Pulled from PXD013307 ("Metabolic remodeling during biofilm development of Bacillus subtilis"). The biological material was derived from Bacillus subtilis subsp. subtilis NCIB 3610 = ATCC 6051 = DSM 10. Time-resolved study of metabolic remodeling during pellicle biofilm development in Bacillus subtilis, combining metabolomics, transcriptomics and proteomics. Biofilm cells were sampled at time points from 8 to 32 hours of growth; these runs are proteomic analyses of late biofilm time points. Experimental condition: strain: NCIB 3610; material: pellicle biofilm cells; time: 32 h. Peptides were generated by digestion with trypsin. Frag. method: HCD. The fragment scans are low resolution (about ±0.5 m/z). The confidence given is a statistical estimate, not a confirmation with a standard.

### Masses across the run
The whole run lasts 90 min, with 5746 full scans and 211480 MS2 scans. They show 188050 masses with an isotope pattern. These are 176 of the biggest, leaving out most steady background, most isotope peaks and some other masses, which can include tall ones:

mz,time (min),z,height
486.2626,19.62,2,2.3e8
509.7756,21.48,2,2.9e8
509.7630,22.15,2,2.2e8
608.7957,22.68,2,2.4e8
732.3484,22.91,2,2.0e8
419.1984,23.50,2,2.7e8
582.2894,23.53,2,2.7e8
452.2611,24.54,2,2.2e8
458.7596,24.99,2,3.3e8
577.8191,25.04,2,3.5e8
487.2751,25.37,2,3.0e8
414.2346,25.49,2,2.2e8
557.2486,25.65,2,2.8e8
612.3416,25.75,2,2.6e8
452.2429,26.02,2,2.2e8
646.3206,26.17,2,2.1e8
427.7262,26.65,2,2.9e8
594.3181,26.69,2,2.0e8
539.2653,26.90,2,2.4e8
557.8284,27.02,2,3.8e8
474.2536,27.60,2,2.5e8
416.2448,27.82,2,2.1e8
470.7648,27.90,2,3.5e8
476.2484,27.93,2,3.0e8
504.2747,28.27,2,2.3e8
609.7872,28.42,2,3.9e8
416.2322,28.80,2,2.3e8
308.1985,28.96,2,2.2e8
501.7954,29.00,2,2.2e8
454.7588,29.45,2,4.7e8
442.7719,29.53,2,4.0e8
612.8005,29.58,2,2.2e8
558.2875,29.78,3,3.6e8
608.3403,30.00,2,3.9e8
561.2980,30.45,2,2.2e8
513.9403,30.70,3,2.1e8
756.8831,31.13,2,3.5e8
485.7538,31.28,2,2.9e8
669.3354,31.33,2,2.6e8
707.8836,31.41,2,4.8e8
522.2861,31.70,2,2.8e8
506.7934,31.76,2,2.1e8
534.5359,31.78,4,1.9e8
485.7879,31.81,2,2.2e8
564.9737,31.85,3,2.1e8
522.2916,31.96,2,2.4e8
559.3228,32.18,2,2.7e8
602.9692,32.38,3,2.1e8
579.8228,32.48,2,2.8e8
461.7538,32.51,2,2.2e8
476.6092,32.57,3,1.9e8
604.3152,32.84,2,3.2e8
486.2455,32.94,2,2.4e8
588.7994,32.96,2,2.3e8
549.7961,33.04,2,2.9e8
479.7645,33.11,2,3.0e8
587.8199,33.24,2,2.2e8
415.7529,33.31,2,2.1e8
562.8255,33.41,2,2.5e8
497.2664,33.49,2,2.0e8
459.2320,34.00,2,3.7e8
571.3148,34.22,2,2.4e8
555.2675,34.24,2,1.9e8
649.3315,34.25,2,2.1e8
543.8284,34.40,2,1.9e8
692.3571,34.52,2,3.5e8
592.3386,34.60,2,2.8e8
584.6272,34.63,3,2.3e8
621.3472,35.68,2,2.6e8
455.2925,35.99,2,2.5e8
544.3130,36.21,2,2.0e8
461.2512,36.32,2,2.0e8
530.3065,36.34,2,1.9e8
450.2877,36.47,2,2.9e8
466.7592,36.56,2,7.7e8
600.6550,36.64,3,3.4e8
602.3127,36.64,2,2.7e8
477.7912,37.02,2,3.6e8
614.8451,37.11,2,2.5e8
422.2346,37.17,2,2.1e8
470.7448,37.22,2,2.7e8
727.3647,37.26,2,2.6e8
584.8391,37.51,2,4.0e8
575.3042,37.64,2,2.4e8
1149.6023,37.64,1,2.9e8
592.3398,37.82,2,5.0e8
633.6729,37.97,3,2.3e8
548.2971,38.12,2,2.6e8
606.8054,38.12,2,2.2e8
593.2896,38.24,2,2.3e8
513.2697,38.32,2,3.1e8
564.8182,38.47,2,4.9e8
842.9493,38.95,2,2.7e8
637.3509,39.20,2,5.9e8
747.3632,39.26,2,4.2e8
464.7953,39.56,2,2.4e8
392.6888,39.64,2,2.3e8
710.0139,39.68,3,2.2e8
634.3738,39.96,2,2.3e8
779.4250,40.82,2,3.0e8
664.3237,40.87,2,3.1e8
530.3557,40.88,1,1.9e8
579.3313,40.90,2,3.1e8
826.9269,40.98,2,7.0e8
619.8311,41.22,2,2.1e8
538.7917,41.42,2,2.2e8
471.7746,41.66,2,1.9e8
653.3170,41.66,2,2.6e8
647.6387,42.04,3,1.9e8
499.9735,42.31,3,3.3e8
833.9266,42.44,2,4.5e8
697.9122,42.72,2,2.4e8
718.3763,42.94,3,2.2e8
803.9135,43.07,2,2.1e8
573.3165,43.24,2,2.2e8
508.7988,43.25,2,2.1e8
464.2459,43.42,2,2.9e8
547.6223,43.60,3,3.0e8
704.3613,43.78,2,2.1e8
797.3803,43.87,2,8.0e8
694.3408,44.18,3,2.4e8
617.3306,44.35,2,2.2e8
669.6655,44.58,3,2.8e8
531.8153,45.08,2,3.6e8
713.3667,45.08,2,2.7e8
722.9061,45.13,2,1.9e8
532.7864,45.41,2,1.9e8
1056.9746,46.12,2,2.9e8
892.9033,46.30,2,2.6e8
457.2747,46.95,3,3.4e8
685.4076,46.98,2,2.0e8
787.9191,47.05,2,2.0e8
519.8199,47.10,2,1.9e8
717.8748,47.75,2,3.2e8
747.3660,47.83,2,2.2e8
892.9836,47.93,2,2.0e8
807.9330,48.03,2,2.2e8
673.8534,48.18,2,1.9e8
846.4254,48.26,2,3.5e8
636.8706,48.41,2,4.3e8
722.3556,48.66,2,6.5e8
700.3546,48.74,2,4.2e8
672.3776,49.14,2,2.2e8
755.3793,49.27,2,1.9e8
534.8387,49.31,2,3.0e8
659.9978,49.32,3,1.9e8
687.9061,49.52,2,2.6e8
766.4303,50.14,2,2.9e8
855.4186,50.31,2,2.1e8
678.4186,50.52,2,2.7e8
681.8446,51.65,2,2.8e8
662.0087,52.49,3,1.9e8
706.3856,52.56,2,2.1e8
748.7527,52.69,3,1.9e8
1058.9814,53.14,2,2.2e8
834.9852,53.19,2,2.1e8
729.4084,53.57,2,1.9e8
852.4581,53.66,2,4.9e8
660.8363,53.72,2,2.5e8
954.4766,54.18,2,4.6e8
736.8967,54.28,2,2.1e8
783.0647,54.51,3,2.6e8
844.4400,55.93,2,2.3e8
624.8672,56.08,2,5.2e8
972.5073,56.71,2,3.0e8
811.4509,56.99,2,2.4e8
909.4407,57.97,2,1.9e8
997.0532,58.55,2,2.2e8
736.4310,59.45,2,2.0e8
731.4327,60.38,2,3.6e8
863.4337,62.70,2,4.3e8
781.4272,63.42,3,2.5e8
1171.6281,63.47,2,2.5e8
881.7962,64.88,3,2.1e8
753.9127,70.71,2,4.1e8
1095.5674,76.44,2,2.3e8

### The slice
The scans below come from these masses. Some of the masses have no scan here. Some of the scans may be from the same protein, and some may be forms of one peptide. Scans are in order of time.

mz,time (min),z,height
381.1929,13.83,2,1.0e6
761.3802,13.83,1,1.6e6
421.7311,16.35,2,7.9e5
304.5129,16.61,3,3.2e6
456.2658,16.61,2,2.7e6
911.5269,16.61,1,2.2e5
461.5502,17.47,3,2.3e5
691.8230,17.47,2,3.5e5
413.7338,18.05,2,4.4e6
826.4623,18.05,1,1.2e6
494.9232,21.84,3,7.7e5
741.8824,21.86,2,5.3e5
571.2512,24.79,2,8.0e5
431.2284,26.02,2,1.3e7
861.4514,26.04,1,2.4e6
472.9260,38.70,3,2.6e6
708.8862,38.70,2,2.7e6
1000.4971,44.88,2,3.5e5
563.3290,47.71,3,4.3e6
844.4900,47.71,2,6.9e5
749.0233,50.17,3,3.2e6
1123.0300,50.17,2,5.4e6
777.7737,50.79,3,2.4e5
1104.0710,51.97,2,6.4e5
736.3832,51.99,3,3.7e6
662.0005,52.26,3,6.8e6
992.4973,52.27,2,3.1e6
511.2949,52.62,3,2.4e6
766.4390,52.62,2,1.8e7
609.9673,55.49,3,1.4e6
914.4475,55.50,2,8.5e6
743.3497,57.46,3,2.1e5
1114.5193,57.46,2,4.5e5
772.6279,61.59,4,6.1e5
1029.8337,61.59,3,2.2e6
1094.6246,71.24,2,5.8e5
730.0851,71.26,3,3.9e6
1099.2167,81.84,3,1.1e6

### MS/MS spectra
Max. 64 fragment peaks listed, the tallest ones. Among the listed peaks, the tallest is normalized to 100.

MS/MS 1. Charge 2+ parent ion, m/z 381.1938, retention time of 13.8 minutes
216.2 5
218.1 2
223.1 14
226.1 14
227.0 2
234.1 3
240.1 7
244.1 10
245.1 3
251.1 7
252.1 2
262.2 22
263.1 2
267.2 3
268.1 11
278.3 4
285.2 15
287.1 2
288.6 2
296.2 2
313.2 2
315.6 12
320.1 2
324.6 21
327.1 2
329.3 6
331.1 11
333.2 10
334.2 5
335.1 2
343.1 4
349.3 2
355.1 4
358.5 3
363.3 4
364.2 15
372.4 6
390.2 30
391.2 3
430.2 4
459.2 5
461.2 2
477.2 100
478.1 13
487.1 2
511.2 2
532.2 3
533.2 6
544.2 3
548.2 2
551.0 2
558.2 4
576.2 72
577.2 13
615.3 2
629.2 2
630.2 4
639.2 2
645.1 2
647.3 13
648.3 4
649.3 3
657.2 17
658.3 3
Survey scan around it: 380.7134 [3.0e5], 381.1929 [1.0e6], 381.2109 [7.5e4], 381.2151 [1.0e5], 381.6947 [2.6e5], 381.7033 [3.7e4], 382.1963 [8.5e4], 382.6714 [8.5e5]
Peak assignments:
  262.2 y2 +DK
  333.2 y3 +A
  390.2 y4 +G
  477.2 y5 +S
  576.2 y6 +V
  647.3 y7 +A
  285.2 b3 +NAV
  615.3 b7
  244.1 y2-H2O
  459.2 y5-H2O
  267.2 b3-H2O
  268.1 b3-NH3
  391.2 y4 isotope
  478.1 y5 isotope
  577.2 y6 isotope
  648.3 y7 isotope
Match: NAVSGADK
Posterior probability: 99%
Source protein: Septum site-determining protein MinD (minD, Q01464)

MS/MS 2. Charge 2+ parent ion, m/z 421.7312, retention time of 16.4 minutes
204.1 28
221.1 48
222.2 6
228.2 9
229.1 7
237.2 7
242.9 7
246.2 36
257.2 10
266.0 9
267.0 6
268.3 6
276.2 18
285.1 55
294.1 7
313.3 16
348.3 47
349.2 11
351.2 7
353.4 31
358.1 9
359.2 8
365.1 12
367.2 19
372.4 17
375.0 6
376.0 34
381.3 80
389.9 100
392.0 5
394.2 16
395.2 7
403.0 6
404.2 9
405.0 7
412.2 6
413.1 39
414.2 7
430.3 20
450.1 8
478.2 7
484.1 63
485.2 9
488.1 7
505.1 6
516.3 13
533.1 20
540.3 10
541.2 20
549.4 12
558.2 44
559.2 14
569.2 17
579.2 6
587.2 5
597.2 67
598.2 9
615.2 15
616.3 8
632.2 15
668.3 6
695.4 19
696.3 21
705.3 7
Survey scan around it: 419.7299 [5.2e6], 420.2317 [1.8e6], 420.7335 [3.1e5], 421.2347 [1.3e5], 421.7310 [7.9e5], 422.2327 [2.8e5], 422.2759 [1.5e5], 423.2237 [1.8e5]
Peak assignments:
  246.2 y2 +VK
  359.2 y3 +L
  430.3 y4 +A
  558.2 y5 +Q
  695.4 y6 +H
  348.3 y6++
  285.1 b2 +M(+15.99)H
  413.1 b3 +Q
  484.1 b4 +A
  597.2 b5 +L
  696.3 b6 +V
  228.2 y2-H2O
  579.2 b5-H2O
  668.3 a6
  414.2 b3 isotope
  485.2 b4 isotope
  559.2 y5 isotope
  598.2 b5 isotope
Match: M(+15.99)HQALVK
Posterior probability: 99%
Source protein: Septum site-determining protein MinD (minD, Q01464)

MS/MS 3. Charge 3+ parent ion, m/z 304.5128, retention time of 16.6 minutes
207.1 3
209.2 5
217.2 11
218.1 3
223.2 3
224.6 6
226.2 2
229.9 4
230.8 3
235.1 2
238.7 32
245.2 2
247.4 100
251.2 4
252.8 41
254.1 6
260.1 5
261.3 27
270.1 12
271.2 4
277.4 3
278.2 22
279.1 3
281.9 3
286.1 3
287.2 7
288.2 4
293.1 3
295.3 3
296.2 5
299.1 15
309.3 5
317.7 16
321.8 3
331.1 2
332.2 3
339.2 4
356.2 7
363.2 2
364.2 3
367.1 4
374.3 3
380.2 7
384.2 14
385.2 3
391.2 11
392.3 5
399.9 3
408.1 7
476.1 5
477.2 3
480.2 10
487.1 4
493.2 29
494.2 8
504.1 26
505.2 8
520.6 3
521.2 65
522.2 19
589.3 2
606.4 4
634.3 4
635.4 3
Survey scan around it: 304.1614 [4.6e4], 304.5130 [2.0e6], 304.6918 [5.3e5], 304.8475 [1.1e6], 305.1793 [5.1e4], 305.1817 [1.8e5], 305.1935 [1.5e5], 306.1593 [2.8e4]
Peak assignments:
  278.2 y2 +MK
  391.2 y3 +L
  270.1 b2 +IR
  384.2 b3 +N
  521.2 b4 +H
  261.3 b4++
  634.3 b5 +L
  317.7 b5++
  356.2 a3
  385.2 b3 isotope
  522.2 b4 isotope
Match: IRNHLMK
Posterior probability: 95%
Source protein: Septum site-determining protein MinD (minD, Q01464)

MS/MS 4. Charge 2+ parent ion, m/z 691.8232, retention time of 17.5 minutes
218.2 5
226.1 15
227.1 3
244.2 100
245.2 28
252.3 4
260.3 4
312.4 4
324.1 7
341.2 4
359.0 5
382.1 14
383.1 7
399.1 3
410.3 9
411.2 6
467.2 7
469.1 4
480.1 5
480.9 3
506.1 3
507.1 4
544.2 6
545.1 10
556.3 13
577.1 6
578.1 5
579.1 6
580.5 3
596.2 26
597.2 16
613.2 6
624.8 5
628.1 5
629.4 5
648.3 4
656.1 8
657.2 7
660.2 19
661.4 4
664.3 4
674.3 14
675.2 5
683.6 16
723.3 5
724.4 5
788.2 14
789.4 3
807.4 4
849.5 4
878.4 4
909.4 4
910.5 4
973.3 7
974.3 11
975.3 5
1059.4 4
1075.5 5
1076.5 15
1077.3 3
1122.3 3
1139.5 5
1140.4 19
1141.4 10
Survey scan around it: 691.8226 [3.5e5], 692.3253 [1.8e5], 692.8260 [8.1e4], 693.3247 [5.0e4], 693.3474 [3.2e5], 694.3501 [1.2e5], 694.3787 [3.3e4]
Peak assignments:
  244.2 y2 +PK
  359.0 y3 +D
  506.1 y4 +M(+15.99)
  577.1 y5 +A
  973.3 y9
  410.3 b4
  467.2 b5 +G
  596.2 b6 +E
  1139.5 b11
  226.1 y2-H2O
  341.2 y3-H2O
  579.1 b6-NH3
  788.2 b8-H2O
  1122.3 b11-NH3
  382.1 a4
  683.6 precursor-NH3++
Match: ASNHGEPIAM(+15.99)DPK
Posterior probability: 99%
Source protein: Septum site-determining protein MinD (minD, Q01464)

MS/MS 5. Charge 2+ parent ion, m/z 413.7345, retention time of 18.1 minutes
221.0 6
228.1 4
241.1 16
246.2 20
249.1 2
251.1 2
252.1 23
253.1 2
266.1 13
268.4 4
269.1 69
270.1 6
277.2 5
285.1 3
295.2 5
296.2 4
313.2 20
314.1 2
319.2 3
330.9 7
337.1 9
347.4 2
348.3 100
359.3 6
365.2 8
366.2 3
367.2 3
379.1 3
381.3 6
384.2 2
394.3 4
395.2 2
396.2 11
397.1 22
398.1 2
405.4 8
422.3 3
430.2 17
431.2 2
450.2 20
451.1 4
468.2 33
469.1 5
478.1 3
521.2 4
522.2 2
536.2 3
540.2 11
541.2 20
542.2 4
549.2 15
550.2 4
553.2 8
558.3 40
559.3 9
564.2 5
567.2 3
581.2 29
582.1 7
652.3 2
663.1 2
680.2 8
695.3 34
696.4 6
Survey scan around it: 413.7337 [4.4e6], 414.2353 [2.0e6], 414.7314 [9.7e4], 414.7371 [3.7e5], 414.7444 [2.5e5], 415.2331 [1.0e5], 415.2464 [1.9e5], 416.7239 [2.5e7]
Compared with scan 2, the neutral mass is about 15.99 Da lighter. Shared peaks include scan 2's y2, y3, y4, y5, y6 and y6++. Shifted by that mass: scan 2's b2 to 269.1, b3 to 397.1, b4 to 468.2, b5 to 581.2, b6 to 680.2.
Peak assignments:
  246.2 y2 +VK
  359.3 y3 +L
  430.2 y4 +A
  558.3 y5 +Q
  695.3 y6 +H
  348.3 y6++
  269.1 b2 +MH
  397.1 b3 +Q
  468.2 b4 +A
  581.2 b5 +L
  680.2 b6 +V
  228.1 y2-H2O
  541.2 y5-NH3
  251.1 b2-H2O
  379.1 b3-H2O
  450.2 b4-H2O
  564.2 b5-NH3
  241.1 a2
  398.1 b3 isotope
  431.2 y4 isotope
  469.1 b4 isotope
  542.2 y5-NH3 isotope
  559.3 y5 isotope
  582.1 b5 isotope
  696.4 y6 isotope
Match: MHQALVK
Posterior probability: 99%
Source protein: Septum site-determining protein MinD (minD, Q01464)

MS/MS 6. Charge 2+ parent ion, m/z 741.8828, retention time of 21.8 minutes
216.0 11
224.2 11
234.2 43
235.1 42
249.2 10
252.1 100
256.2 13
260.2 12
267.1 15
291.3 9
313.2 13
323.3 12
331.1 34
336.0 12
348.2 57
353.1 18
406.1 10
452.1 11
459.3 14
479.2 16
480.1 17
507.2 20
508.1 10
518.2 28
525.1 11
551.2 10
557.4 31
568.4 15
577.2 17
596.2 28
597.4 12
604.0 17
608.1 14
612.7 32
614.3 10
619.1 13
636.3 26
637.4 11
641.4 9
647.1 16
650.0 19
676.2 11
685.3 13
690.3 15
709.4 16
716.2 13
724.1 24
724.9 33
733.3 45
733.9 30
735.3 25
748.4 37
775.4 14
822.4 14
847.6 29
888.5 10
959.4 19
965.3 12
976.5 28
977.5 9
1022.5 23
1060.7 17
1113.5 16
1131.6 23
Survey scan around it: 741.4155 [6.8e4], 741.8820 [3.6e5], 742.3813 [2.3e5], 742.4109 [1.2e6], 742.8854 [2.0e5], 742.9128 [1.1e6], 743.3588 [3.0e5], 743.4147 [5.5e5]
Peak assignments:
  234.2 y2 +SK
  348.2 y3 +N
  518.2 y5 +GI
  748.4 y7 +TE
  847.6 y8 +V
  976.5 y9 +E
  1113.5 y10 +H
  557.4 y10++
  614.3 y11++ +N
  650.0 y12++ +A
  256.2 b3 +AIA
  507.2 b5 +NH
  636.3 b6 +E
  1022.5 b10
  959.4 y9-NH3
  353.1 b4-NH3
  479.2 a5
  733.3 precursor-H2O++
  637.4 b6 isotope
  977.5 y9 isotope
Match: AIANHEVTEGINSK
Posterior probability: 99%
Source protein: Uncharacterized HTH-type transcriptional regulator YvdT (yvdT, O07001)

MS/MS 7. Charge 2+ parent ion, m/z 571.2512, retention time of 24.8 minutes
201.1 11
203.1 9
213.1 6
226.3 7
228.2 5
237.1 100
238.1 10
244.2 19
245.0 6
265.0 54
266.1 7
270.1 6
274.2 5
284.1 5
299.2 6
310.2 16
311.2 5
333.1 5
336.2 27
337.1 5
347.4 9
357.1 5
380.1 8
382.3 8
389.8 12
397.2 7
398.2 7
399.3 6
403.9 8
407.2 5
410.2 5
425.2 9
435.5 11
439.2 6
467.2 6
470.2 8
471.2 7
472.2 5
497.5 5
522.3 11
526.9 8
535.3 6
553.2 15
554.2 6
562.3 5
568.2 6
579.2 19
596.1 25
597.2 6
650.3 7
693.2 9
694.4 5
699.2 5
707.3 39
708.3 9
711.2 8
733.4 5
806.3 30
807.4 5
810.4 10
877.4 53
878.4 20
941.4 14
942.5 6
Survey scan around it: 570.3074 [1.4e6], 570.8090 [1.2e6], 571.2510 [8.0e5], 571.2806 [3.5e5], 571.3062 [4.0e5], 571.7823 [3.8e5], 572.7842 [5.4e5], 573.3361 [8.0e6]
Against scan 4, the neutral mass is about 241.14 Da lighter. The peaks in common include scan 4's b4, b5 and b6. Moved by the same mass: that scan's y4 to 265.0 (y2 here), y5 to 336.2 (y3 here).
Peak assignments:
  265.0 y2 +MD
  336.2 y3 +A
  435.5 y8++
  410.2 b4
  467.2 b5 +G
  596.1 b6 +E
  693.2 b7 +P
  806.3 b8 +I
  877.4 b9 +A
  579.2 b6-NH3
  568.2 a6
  562.3 precursor-H2O++
  597.2 b6 isotope
  694.4 b7 isotope
  807.4 b8 isotope
  878.4 b9 isotope
Match: ASNHGEPIAMD
Posterior probability: 99%
Source protein: Septum site-determining protein MinD (minD, Q01464)

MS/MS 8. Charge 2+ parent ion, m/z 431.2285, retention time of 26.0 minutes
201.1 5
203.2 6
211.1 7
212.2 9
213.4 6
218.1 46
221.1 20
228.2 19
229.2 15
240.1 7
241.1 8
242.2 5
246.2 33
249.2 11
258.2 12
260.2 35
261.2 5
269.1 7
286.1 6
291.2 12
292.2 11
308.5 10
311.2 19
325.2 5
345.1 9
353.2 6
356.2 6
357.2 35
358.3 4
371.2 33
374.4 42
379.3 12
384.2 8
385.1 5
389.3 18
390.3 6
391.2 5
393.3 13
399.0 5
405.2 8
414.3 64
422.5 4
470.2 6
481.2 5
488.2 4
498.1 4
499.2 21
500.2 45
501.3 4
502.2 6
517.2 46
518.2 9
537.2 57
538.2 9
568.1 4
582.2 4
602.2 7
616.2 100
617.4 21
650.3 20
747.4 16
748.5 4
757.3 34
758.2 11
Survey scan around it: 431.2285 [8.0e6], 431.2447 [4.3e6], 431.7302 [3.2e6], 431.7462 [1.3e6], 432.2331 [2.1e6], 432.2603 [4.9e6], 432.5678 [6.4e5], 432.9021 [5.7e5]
Peak assignments:
  260.2 y2 +LK
  389.3 y3 +E
  517.2 y4 +Q
  616.2 y5 +V
  747.4 y6 +M
  374.4 y6++
  246.2 b2 +NM
  345.1 b3 +V
  602.2 b5 +QE
  499.2 y4-H2O
  228.2 b2-H2O
  218.1 a2
  390.3 y3 isotope
  518.2 y4 isotope
  617.4 y5 isotope
  748.5 y6 isotope
Match: NMVQELK
Posterior probability: 99%
Source protein: Septum site-determining protein MinD (minD, Q01464)

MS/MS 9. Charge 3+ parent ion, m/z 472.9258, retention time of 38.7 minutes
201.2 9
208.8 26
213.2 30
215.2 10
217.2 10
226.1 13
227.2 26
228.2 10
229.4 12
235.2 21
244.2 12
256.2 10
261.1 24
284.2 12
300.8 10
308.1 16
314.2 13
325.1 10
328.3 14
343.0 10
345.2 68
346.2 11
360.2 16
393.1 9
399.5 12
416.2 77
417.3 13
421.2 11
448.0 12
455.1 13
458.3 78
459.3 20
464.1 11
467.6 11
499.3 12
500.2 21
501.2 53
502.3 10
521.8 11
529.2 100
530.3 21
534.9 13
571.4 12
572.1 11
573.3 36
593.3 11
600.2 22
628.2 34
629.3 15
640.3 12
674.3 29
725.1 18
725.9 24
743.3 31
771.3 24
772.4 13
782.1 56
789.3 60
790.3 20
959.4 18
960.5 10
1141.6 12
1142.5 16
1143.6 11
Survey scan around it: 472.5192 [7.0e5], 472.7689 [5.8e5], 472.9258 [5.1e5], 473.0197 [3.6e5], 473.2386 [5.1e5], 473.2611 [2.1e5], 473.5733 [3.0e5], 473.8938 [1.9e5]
Peak assignments:
  345.2 y3 +GLR
  458.3 y4 +I
  573.3 y5 +D
  674.3 y6 +T
  789.3 y7 +D
  501.2 y9++ +LV
  256.2 b2 +RV
  416.2 b3 +C(+57.02)
  208.8 b3++
  529.2 b4 +L
  628.2 b5 +V
  743.3 b6 +D
  959.4 b8 +TD
  417.3 b3 isotope
  459.3 y4 isotope
  530.3 b4 isotope
  629.3 b5 isotope
  790.3 y7 isotope
  960.5 b8 isotope
Match: RVC(+57.02)LVDTDIGLR
Posterior probability: 99%
Source protein: Septum site-determining protein MinD (minD, Q01464)

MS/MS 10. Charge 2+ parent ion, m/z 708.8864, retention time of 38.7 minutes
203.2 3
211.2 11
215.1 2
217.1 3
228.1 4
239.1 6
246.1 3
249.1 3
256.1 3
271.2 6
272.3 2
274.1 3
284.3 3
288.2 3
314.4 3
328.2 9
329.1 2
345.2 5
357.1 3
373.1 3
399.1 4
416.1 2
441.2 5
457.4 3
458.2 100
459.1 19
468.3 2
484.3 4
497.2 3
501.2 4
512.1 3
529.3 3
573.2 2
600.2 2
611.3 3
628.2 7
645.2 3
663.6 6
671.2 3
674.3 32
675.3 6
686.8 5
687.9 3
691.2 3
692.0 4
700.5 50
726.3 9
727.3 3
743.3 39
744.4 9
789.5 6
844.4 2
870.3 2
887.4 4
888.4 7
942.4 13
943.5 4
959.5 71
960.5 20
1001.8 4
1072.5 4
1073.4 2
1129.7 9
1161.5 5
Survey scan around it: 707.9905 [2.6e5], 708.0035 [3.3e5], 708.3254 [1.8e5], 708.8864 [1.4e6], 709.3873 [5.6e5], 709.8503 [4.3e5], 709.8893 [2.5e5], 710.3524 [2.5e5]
The same neutral mass as scan 9, in a different charge state and at about the same time. Recurring here: scan 9's b5, b6, b8, y3, y4, y5, y6 and y7.
Peak assignments:
  288.2 y2 +LR
  345.2 y3 +G
  458.2 y4 +I
  573.2 y5 +D
  674.3 y6 +T
  789.5 y7 +D
  888.4 y8 +V
  1161.5 y10 +C(+57.02)L
  256.1 b2 +RV
  416.1 b3 +C(+57.02)
  529.3 b4 +L
  628.2 b5 +V
  743.3 b6 +D
  844.4 b7 +T
  959.5 b8 +D
  1072.5 b9 +I
  1129.7 b10 +G
  271.2 y2-NH3
  328.2 y3-NH3
  441.2 y4-NH3
  870.3 y8-H2O
  239.1 b2-NH3
  399.1 b3-NH3
  512.1 b4-NH3
  611.3 b5-NH3
  726.3 b6-NH3
  942.4 b8-NH3
  228.1 a2
  600.2 a5
  459.1 y4 isotope
  675.3 y6 isotope
  727.3 b6-NH3 isotope
  744.4 b6 isotope
  943.5 b8-NH3 isotope
  960.5 b8 isotope
  1073.4 b9 isotope
Match: RVC(+57.02)LVDTDIGLR
Posterior probability: 99%
Source protein: Septum site-determining protein MinD (minD, Q01464)

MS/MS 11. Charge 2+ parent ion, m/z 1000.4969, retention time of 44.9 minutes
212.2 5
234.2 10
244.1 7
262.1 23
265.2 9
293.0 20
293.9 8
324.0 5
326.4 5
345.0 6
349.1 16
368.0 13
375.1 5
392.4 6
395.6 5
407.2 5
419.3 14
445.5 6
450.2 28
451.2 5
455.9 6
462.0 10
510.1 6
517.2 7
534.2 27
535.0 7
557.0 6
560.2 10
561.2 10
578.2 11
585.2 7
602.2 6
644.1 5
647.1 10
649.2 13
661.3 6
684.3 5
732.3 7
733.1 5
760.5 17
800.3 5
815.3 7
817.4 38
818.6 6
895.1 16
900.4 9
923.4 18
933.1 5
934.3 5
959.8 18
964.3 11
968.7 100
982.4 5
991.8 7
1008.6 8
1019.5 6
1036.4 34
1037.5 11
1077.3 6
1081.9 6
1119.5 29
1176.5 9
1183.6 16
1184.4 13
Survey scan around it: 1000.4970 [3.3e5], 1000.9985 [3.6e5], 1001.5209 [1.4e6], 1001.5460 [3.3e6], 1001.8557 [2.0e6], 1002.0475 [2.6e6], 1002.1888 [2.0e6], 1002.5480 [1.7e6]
Peak assignments:
  262.1 y2 +DK
  349.1 y3 +S
  450.2 y4 +T
  578.2 y5 +Q
  649.2 y6 +A
  817.4 y8 +PA
  964.3 y9 +M(+15.99)
  419.3 b3 +RFD
  534.2 b4 +D
  760.5 b6 +LL
  923.4 b7 +Y
  1036.4 b8 +L
  1183.6 b9 +M(+15.99)
  244.1 y2-H2O
  560.2 y5-H2O
  800.3 y8-NH3
  517.2 b4-NH3
  1019.5 b8-NH3
  1008.6 a8
  451.2 y4 isotope
  535.0 b4 isotope
  1037.5 b8 isotope
  1184.4 b9 isotope
Match: RFDDLLYLM(+15.99)PAAQTSDK
Posterior probability: 99%
Source protein: Septum site-determining protein MinD (minD, Q01464)

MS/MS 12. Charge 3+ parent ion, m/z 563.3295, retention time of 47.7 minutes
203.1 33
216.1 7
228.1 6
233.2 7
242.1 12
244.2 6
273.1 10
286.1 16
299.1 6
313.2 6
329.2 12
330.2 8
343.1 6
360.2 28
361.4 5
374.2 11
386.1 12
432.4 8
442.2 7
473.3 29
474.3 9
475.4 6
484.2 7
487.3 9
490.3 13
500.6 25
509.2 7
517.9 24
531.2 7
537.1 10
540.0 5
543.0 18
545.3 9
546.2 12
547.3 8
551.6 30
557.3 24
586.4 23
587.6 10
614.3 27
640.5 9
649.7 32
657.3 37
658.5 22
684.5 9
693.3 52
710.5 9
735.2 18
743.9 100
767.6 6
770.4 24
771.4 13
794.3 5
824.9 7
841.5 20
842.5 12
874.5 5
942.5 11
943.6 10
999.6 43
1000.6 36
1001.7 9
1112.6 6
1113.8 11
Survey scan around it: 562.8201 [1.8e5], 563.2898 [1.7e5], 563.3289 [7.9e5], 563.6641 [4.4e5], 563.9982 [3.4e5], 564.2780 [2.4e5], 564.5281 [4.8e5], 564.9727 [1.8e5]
Peak assignments:
  360.2 y3 +GKR
  473.3 y4 +L
  586.4 y5 +I
  657.3 y6 +A
  329.2 y6++
  770.4 y7 +L
  841.5 y8 +A
  942.5 y9 +T
  999.6 y10 +G
  500.6 y10++
  1112.6 y11 +L
  614.3 y12++ +N
  649.7 y13++ +A
  743.9 y15++ +TS
  203.1 b2 +TT
  551.6 b12++
  343.1 y3-NH3
  286.1 b3-H2O or y2-NH3
  684.5 b15-H2O++ or y14-NH3++
  693.3 b15++ or y14++
  361.4 y3 isotope
  474.3 y4 isotope
  587.6 y5 isotope
  771.4 y7 isotope
  842.5 y8 isotope
Match: TTTSANLGTALAILGKR
Posterior probability: 99%
Source protein: Septum site-determining protein MinD (minD, Q01464)

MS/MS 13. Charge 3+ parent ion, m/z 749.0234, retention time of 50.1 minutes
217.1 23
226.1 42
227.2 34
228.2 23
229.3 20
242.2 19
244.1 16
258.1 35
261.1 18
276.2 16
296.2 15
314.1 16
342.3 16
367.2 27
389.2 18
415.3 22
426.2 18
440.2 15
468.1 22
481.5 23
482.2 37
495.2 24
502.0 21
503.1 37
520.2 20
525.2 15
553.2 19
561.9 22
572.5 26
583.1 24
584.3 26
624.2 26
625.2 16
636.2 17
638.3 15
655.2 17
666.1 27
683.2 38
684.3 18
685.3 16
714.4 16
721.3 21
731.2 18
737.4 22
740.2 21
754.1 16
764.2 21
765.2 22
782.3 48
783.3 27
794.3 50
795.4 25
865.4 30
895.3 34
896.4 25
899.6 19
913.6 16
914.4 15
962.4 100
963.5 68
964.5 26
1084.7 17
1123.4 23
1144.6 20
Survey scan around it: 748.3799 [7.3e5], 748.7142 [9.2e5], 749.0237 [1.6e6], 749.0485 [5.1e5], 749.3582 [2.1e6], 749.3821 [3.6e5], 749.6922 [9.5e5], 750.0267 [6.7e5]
Peak assignments:
  367.2 y3 +GYK
  495.2 y4 +Q
  624.2 y5 +E
  737.4 y6 +I
  794.3 y7 +G
  865.4 y8 +A
  962.4 y9 +P
  482.2 y9++
  561.9 y10++ +C(+57.02)
  258.1 b2 +QE
  520.2 b4 +FD
  683.2 b5 +Y
  782.3 b6 +V
  895.3 b7 +I
  1123.4 b9 +ID
  684.3 b5 isotope
  783.3 b6 isotope
  795.4 y7 isotope
  963.5 y9 isotope
Match: QEFDYVIIDC(+57.02)PAGIEQGYK
Posterior probability: 99%
Source protein: Septum site-determining protein MinD (minD, Q01464)

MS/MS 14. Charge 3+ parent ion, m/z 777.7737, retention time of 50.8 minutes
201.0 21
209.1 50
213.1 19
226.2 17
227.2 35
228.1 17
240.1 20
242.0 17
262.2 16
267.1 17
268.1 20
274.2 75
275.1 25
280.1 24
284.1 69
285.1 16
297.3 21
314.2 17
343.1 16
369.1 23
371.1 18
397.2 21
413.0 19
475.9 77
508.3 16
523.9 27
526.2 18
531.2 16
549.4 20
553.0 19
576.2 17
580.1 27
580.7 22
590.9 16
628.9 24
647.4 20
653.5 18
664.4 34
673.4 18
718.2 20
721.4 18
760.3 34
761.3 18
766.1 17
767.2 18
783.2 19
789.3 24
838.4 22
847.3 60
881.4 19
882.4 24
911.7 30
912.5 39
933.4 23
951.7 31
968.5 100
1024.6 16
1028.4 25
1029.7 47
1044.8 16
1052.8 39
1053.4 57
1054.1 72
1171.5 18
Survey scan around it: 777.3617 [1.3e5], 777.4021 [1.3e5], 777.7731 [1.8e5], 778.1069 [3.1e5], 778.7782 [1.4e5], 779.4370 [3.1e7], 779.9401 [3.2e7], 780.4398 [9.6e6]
Peak assignments:
  475.9 y8++
  783.2 y13++
  847.3 y14++ +Q
  911.7 y15++ +E
  968.5 y16++ +L
  1024.6 y17++ +L
  1053.4 y18++ +G
  227.2 b2 +II
  284.1 b3 +G
  397.2 b4 +L
  371.1 y3-NH3
  209.1 b2-H2O
Match: IIGLLEQEENIEPPRLVVNR
Posterior probability: 90%
Source protein: Septum site-determining protein MinD (minD, Q01464)

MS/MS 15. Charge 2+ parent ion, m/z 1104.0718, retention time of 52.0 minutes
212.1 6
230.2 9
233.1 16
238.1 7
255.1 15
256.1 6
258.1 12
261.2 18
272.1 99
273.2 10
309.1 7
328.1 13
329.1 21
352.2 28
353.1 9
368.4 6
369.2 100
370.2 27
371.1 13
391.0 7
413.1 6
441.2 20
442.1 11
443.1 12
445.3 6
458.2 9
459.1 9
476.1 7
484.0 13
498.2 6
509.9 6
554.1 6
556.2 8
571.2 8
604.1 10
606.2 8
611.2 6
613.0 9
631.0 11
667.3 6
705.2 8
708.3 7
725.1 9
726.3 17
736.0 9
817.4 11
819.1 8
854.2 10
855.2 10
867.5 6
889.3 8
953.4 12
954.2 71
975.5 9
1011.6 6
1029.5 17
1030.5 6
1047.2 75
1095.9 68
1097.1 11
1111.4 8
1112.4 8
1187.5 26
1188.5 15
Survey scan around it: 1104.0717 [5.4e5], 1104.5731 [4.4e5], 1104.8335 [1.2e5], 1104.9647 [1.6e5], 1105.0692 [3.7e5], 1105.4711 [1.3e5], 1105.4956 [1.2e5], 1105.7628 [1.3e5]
Peak assignments:
  272.1 y2 +PR
  369.2 y3 +P
  498.2 y4 +E
  611.2 y5 +I
  1111.4 y9
  556.2 y9++
  819.1 y14++
  458.2 b4
  571.2 b5 +I
  613.0 b11++
  255.1 y2-NH3
  352.2 y3-NH3
  708.3 y6-NH3
  441.2 b4-NH3
  554.1 b5-NH3
  667.3 b6-NH3
  725.1 y12-H2O++ or y6
  854.2 y7 or b8
  1095.9 precursor-NH3++
  353.1 y3-NH3 isotope
  370.2 y3 isotope
Match: DADRIIGLLEQEENIEPPR
Posterior probability: 99%
Source protein: Septum site-determining protein MinD (minD, Q01464)

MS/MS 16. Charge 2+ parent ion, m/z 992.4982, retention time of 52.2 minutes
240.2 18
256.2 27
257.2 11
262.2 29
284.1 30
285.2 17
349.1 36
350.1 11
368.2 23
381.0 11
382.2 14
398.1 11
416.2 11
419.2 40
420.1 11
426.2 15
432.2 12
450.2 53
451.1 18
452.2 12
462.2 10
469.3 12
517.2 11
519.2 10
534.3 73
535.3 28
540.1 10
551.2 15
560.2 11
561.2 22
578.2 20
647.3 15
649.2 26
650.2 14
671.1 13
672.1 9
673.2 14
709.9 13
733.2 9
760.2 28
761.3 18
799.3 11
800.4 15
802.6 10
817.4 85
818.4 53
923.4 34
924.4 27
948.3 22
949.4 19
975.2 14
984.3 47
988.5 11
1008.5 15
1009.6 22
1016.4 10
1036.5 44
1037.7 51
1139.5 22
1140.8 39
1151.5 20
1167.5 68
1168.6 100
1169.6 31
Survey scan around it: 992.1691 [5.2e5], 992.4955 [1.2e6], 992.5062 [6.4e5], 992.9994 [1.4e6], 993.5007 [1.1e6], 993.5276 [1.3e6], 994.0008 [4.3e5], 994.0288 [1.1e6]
Relative to scan 11, the neutral mass is about 16.00 Da lighter. The peaks in common include that scan's b7, b8, y2, y3, y4, y5, y6 and y8. Moved by the same mass: that scan's b9 to 1167.5, y9 to 948.3.
Peak assignments:
  262.2 y2 +DK
  349.1 y3 +S
  450.2 y4 +T
  578.2 y5 +Q
  649.2 y6 +A
  817.4 y8 +PA
  948.3 y9 +M
  419.2 b3 +RFD
  534.3 b4 +D
  647.3 b5 +L
  760.2 b6 +L
  923.4 b7 +Y
  1036.5 b8 +L
  1167.5 b9 +M
  560.2 y5-H2O
  561.2 y5-NH3
  517.2 b4-NH3
  1008.5 a8
  350.1 y3 isotope
  420.1 b3 isotope
  451.1 y4 isotope
  535.3 b4 isotope
  650.2 y6 isotope
  761.3 b6 isotope
  818.4 y8 isotope
Match: RFDDLLYLMPAAQTSDK
Posterior probability: 99%
Source protein: Septum site-determining protein MinD (minD, Q01464)

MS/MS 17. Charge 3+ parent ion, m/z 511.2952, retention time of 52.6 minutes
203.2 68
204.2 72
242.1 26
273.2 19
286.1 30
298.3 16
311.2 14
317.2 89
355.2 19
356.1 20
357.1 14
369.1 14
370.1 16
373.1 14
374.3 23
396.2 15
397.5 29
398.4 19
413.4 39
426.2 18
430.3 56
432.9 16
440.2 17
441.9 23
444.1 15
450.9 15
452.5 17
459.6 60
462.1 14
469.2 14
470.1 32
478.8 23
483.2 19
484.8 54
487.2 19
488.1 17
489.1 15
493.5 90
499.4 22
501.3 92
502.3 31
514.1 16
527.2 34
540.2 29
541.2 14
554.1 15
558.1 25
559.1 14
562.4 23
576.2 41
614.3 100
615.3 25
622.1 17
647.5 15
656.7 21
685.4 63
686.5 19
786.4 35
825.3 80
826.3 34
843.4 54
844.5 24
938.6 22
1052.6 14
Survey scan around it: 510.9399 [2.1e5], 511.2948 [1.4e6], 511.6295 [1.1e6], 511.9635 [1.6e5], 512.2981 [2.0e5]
Against scan 12, the neutral mass is about 156.10 Da lighter. The peaks in common include scan 12's b2. Shifted by that mass: scan 12's y3 to 204.2 (y2 here), y4 to 317.2 (y3 here), y5 to 430.3 (y4 here), y6 to 501.3 (y5 here), y7 to 614.3 (y6 here).
Peak assignments:
  204.2 y2 +GK
  317.2 y3 +L
  430.3 y4 +I
  501.3 y5 +A
  614.3 y6 +L
  685.4 y7 +A
  786.4 y8 +T
  843.4 y9 +G
  478.8 y10++ +L
  203.2 b2 +TT
  462.1 b5 +TSA
  576.2 b6 +N
  459.6 b10++
  483.2 y5-H2O
  286.1 b3-H2O
  373.1 b4-H2O
  444.1 b5-H2O
  558.1 b6-H2O
  450.9 b10-H2O++
  502.3 y5 isotope
  615.3 y6 isotope
  686.5 y7 isotope
  844.5 y9 isotope
Match: TTTSANLGTALAILGK
Posterior probability: 99%
Source protein: Septum site-determining protein MinD (minD, Q01464)

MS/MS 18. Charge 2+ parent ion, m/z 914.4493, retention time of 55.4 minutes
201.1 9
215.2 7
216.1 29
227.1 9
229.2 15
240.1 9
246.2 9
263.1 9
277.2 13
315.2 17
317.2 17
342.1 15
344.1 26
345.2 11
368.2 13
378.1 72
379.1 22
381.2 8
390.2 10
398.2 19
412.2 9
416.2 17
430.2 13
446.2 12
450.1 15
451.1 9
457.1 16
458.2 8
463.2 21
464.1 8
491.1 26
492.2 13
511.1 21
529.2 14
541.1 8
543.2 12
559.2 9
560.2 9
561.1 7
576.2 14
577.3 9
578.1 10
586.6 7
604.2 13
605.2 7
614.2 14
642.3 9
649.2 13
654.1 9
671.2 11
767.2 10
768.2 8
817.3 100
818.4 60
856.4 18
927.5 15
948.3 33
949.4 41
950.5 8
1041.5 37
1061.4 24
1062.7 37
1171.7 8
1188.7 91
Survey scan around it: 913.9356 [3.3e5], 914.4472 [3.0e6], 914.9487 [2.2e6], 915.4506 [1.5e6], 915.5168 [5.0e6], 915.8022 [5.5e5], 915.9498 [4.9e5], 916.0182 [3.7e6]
Compared with scan 16, the neutral mass is about 156.10 Da lighter. Shared peaks include that scan's y4, y5, y6, y8 and y9. Moved by the same mass: scan 16's b3 to 263.1 (b2 here), b4 to 378.1 (b3 here), b5 to 491.1 (b4 here), b6 to 604.2 (b5 here), b7 to 767.2 (b6 here).
Peak assignments:
  450.1 y4
  578.1 y5 +Q
  649.2 y6 +A
  817.3 y8 +PA
  948.3 y9 +M
  1061.4 y10 +L
  263.1 b2 +FD
  378.1 b3 +D
  491.1 b4 +L
  604.2 b5 +L
  767.2 b6 +Y
  463.2 a4
  576.2 a5
  379.1 b3 isotope
  818.4 y8 isotope
Match: FDDLLYLMPAAQTSDK
Posterior probability: 99%
Source protein: Septum site-determining protein MinD (minD, Q01464)

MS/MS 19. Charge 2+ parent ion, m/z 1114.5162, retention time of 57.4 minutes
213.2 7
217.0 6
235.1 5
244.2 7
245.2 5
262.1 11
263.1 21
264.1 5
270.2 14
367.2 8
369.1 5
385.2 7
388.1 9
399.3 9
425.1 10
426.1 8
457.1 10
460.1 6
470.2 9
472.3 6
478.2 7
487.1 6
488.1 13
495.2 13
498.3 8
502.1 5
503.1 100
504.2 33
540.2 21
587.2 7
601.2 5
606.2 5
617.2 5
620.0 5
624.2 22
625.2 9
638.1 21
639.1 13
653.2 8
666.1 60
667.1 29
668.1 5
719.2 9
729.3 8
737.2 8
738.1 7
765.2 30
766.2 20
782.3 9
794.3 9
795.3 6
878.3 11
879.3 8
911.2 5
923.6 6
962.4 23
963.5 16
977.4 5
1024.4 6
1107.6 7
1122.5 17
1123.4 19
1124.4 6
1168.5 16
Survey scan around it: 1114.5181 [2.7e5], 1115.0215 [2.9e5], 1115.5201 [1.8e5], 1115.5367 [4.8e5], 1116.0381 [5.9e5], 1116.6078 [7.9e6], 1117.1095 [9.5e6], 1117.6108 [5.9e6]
Compared with scan 13, the neutral mass is about 17.03 Da lighter. Shared peaks include that scan's y3, y4, y5, y7 and y9. Shifted by that mass: scan 13's b4 to 503.1, b5 to 666.1, b6 to 765.2, b7 to 878.3.
Peak assignments:
  367.2 y3 +GYK
  495.2 y4 +Q
  624.2 y5 +E
  794.3 y7 +GI
  962.4 y9 +PA
  1122.5 y10 +C(+57.02)
  782.3 y14++
  388.1 b3 +(-17.03)-QEF
  503.1 b4 +D
  666.1 b5 +Y
  765.2 b6 +V
  878.3 b7 +I
  478.2 y4-NH3
  606.2 y5-H2O
  719.2 y6-H2O
  638.1 a5
  504.2 b4 isotope
  625.2 y5 isotope
  667.1 b5 isotope
  879.3 b7 isotope
  963.5 y9 isotope
Match: (-17.03)-QEFDYVIIDC(+57.02)PAGIEQGYK
Posterior probability: 99%
Source protein: Septum site-determining protein MinD (minD, Q01464)

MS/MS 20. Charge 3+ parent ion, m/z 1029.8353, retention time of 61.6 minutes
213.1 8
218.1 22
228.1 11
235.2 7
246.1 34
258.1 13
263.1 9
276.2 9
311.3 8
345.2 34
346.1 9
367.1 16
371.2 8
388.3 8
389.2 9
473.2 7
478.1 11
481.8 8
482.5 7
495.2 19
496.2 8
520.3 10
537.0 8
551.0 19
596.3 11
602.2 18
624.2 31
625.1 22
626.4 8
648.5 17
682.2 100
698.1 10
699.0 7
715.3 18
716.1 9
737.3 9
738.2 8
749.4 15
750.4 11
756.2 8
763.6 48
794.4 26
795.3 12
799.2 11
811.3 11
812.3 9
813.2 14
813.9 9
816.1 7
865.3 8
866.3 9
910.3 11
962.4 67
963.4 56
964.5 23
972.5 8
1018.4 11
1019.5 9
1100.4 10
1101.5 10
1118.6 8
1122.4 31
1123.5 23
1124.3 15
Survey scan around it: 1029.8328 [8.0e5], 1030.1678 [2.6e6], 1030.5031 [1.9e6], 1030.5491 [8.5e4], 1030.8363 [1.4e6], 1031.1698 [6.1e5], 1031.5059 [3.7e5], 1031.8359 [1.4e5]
Relative to scan 13, the neutral mass is about 842.44 Da heavier. Recurring here: that scan's y3, y4, y5, y6, y7, y8, y9 and y9++. Moved by the same mass: scan 13's b2 to 1100.4 (b9 here).
Peak assignments:
  367.1 y3 +GYK
  495.2 y4 +Q
  624.2 y5 +E
  737.3 y6 +I
  794.4 y7 +G
  865.3 y8 +A
  962.4 y9 +P
  481.8 y9++
  1122.4 y10 +C(+57.02)
  246.1 b2 +NM
  345.2 b3 +V
  473.2 b4 +Q
  602.2 b5 +E
  715.3 b6 +L
  1100.4 b9 +KQE
  551.0 b9++
  682.2 b11++ +FD
  763.6 b12++ +Y
  478.1 y4-NH3
  218.1 a2
  496.2 y4 isotope
  716.1 b6 isotope
  795.3 y7 isotope
  1123.5 y10 isotope
Match: NMVQELKQEFDYVIIDC(+57.02)PAGIEQGYK
Posterior probability: 99%
Source protein: Septum site-determining protein MinD (minD, Q01464)

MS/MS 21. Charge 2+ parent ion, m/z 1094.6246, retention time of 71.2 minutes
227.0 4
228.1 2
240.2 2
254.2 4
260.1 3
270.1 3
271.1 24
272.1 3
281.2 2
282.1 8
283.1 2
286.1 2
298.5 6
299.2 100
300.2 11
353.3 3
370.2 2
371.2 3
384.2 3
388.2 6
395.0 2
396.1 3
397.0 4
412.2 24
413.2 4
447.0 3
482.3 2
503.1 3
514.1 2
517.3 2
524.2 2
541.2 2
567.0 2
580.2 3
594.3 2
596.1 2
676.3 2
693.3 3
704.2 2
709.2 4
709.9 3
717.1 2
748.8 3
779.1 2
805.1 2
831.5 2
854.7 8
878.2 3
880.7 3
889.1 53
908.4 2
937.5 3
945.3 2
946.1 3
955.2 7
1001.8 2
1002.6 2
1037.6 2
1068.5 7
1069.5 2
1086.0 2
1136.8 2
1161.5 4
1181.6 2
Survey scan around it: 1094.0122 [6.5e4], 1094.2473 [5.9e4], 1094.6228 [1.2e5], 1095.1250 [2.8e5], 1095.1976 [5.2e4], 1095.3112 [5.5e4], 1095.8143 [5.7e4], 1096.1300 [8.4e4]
Peak assignments:
  260.1 y2 +IK
  388.2 y3 +Q
  503.1 y4 +D
  1068.5 y9
  1181.6 y10 +L
  889.1 y16++
  299.2 b3 +NAL
  412.2 b4 +I
  580.2 b6 +PA
  693.3 b7 +I
  370.2 y3-H2O
  937.5 y8-H2O
  282.1 b3-NH3
  395.0 b4-NH3
  676.3 b7-NH3
  271.1 a3
  384.2 a4
  413.2 b4 isotope
  1069.5 y9 isotope
Match: NALIPAIAENLLTHTLDQIK
Posterior probability: 99%
Source protein: Uncharacterized HTH-type transcriptional regulator YvdT (yvdT, O07001)

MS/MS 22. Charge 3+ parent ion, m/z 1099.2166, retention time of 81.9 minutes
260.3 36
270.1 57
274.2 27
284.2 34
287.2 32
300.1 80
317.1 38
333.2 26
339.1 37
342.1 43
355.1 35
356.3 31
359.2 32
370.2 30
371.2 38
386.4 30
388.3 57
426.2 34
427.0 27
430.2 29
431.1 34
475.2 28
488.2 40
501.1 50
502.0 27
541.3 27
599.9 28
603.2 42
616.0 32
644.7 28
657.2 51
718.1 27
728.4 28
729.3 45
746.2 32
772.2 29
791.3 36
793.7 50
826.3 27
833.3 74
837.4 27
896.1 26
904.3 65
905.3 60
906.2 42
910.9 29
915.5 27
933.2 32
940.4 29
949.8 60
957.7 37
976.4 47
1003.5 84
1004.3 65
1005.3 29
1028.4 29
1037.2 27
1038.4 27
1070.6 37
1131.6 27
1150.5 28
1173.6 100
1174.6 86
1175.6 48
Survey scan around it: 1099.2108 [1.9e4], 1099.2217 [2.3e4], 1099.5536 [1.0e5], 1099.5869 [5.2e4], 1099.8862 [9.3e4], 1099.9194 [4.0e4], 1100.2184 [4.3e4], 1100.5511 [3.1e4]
Peak assignments:
  260.3 y2 +IK
  359.2 y3 +V
  488.2 y4 +E
  603.2 y5 +D
  718.1 y6 +D
  833.3 y7 +D
  904.3 y8 +A
  1003.5 y9 +V
  1173.6 y11 +GI
  791.3 b14++
  501.1 b5-H2O
  826.3 b15-NH3++ or b15-H2O++
  940.4 b17-NH3++ or b17-H2O++
  1004.3 y9 isotope
  1174.6 y11 isotope
Match: NGDTMDIDEIVQHLSIDLLGIVADDDEVIK
Posterior probability: 90%
Source protein: Septum site-determining protein MinD (minD, Q01464)

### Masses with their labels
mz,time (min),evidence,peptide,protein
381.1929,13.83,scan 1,NAVSGADK,minD
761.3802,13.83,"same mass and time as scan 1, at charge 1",NAVSGADK,minD
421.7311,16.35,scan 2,M(+15.99)HQALVK,minD
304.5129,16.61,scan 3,IRNHLMK,minD
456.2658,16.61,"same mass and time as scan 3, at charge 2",IRNHLMK,minD
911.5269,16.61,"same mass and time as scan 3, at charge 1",IRNHLMK,minD
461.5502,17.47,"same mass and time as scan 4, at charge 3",ASNHGEPIAM(+15.99)DPK,minD
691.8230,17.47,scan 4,ASNHGEPIAM(+15.99)DPK,minD
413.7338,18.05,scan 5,MHQALVK,minD
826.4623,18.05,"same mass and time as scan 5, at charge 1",MHQALVK,minD
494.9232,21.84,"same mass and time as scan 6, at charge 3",AIANHEVTEGINSK,yvdT
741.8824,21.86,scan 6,AIANHEVTEGINSK,yvdT
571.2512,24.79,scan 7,ASNHGEPIAMD,minD
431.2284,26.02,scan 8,NMVQELK,minD
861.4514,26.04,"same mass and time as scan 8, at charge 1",NMVQELK,minD
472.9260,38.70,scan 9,RVC(+57.02)LVDTDIGLR,minD
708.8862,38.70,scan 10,RVC(+57.02)LVDTDIGLR,minD
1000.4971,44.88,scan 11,RFDDLLYLM(+15.99)PAAQTSDK,minD
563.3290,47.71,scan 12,TTTSANLGTALAILGKR,minD
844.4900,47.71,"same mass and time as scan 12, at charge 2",TTTSANLGTALAILGKR,minD
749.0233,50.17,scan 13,QEFDYVIIDC(+57.02)PAGIEQGYK,minD
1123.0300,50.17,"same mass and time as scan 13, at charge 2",QEFDYVIIDC(+57.02)PAGIEQGYK,minD
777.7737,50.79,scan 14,IIGLLEQEENIEPPRLVVNR,minD
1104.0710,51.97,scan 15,DADRIIGLLEQEENIEPPR,minD
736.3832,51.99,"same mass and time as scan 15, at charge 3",DADRIIGLLEQEENIEPPR,minD
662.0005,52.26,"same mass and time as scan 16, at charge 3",RFDDLLYLMPAAQTSDK,minD
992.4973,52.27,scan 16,RFDDLLYLMPAAQTSDK,minD
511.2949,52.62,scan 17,TTTSANLGTALAILGK,minD
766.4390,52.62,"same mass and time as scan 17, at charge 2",TTTSANLGTALAILGK,minD
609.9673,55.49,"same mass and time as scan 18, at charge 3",FDDLLYLMPAAQTSDK,minD
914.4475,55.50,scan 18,FDDLLYLMPAAQTSDK,minD
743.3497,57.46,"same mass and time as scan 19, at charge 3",(-17.03)-QEFDYVIIDC(+57.02)PAGIEQGYK,minD
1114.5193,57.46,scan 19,(-17.03)-QEFDYVIIDC(+57.02)PAGIEQGYK,minD
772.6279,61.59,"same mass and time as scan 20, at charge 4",NMVQELKQEFDYVIIDC(+57.02)PAGIEQGYK,minD
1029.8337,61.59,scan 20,NMVQELKQEFDYVIIDC(+57.02)PAGIEQGYK,minD
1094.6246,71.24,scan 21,NALIPAIAENLLTHTLDQIK,yvdT
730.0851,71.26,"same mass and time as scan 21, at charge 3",NALIPAIAENLLTHTLDQIK,yvdT
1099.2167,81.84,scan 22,NGDTMDIDEIVQHLSIDLLGIVADDDEVIK,minD

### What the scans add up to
- Scans 1, 2, 3, 4, 5, 7, 8, 9, 10, 11, 12, 13, 14, 15, 16, 17, 18, 19, 20 and 22: 16 peptides of Septum site-determining protein MinD (minD, Q01464). These scans cover residues 17-44, 70-76, 79-95, 105-138 and 152-225 of its 268 residues.
- Scans 6 and 21: 2 peptides of Uncharacterized HTH-type transcriptional regulator YvdT (yvdT, O07001). These scans cover residues 52-71 and 136-149 of its 194 residues.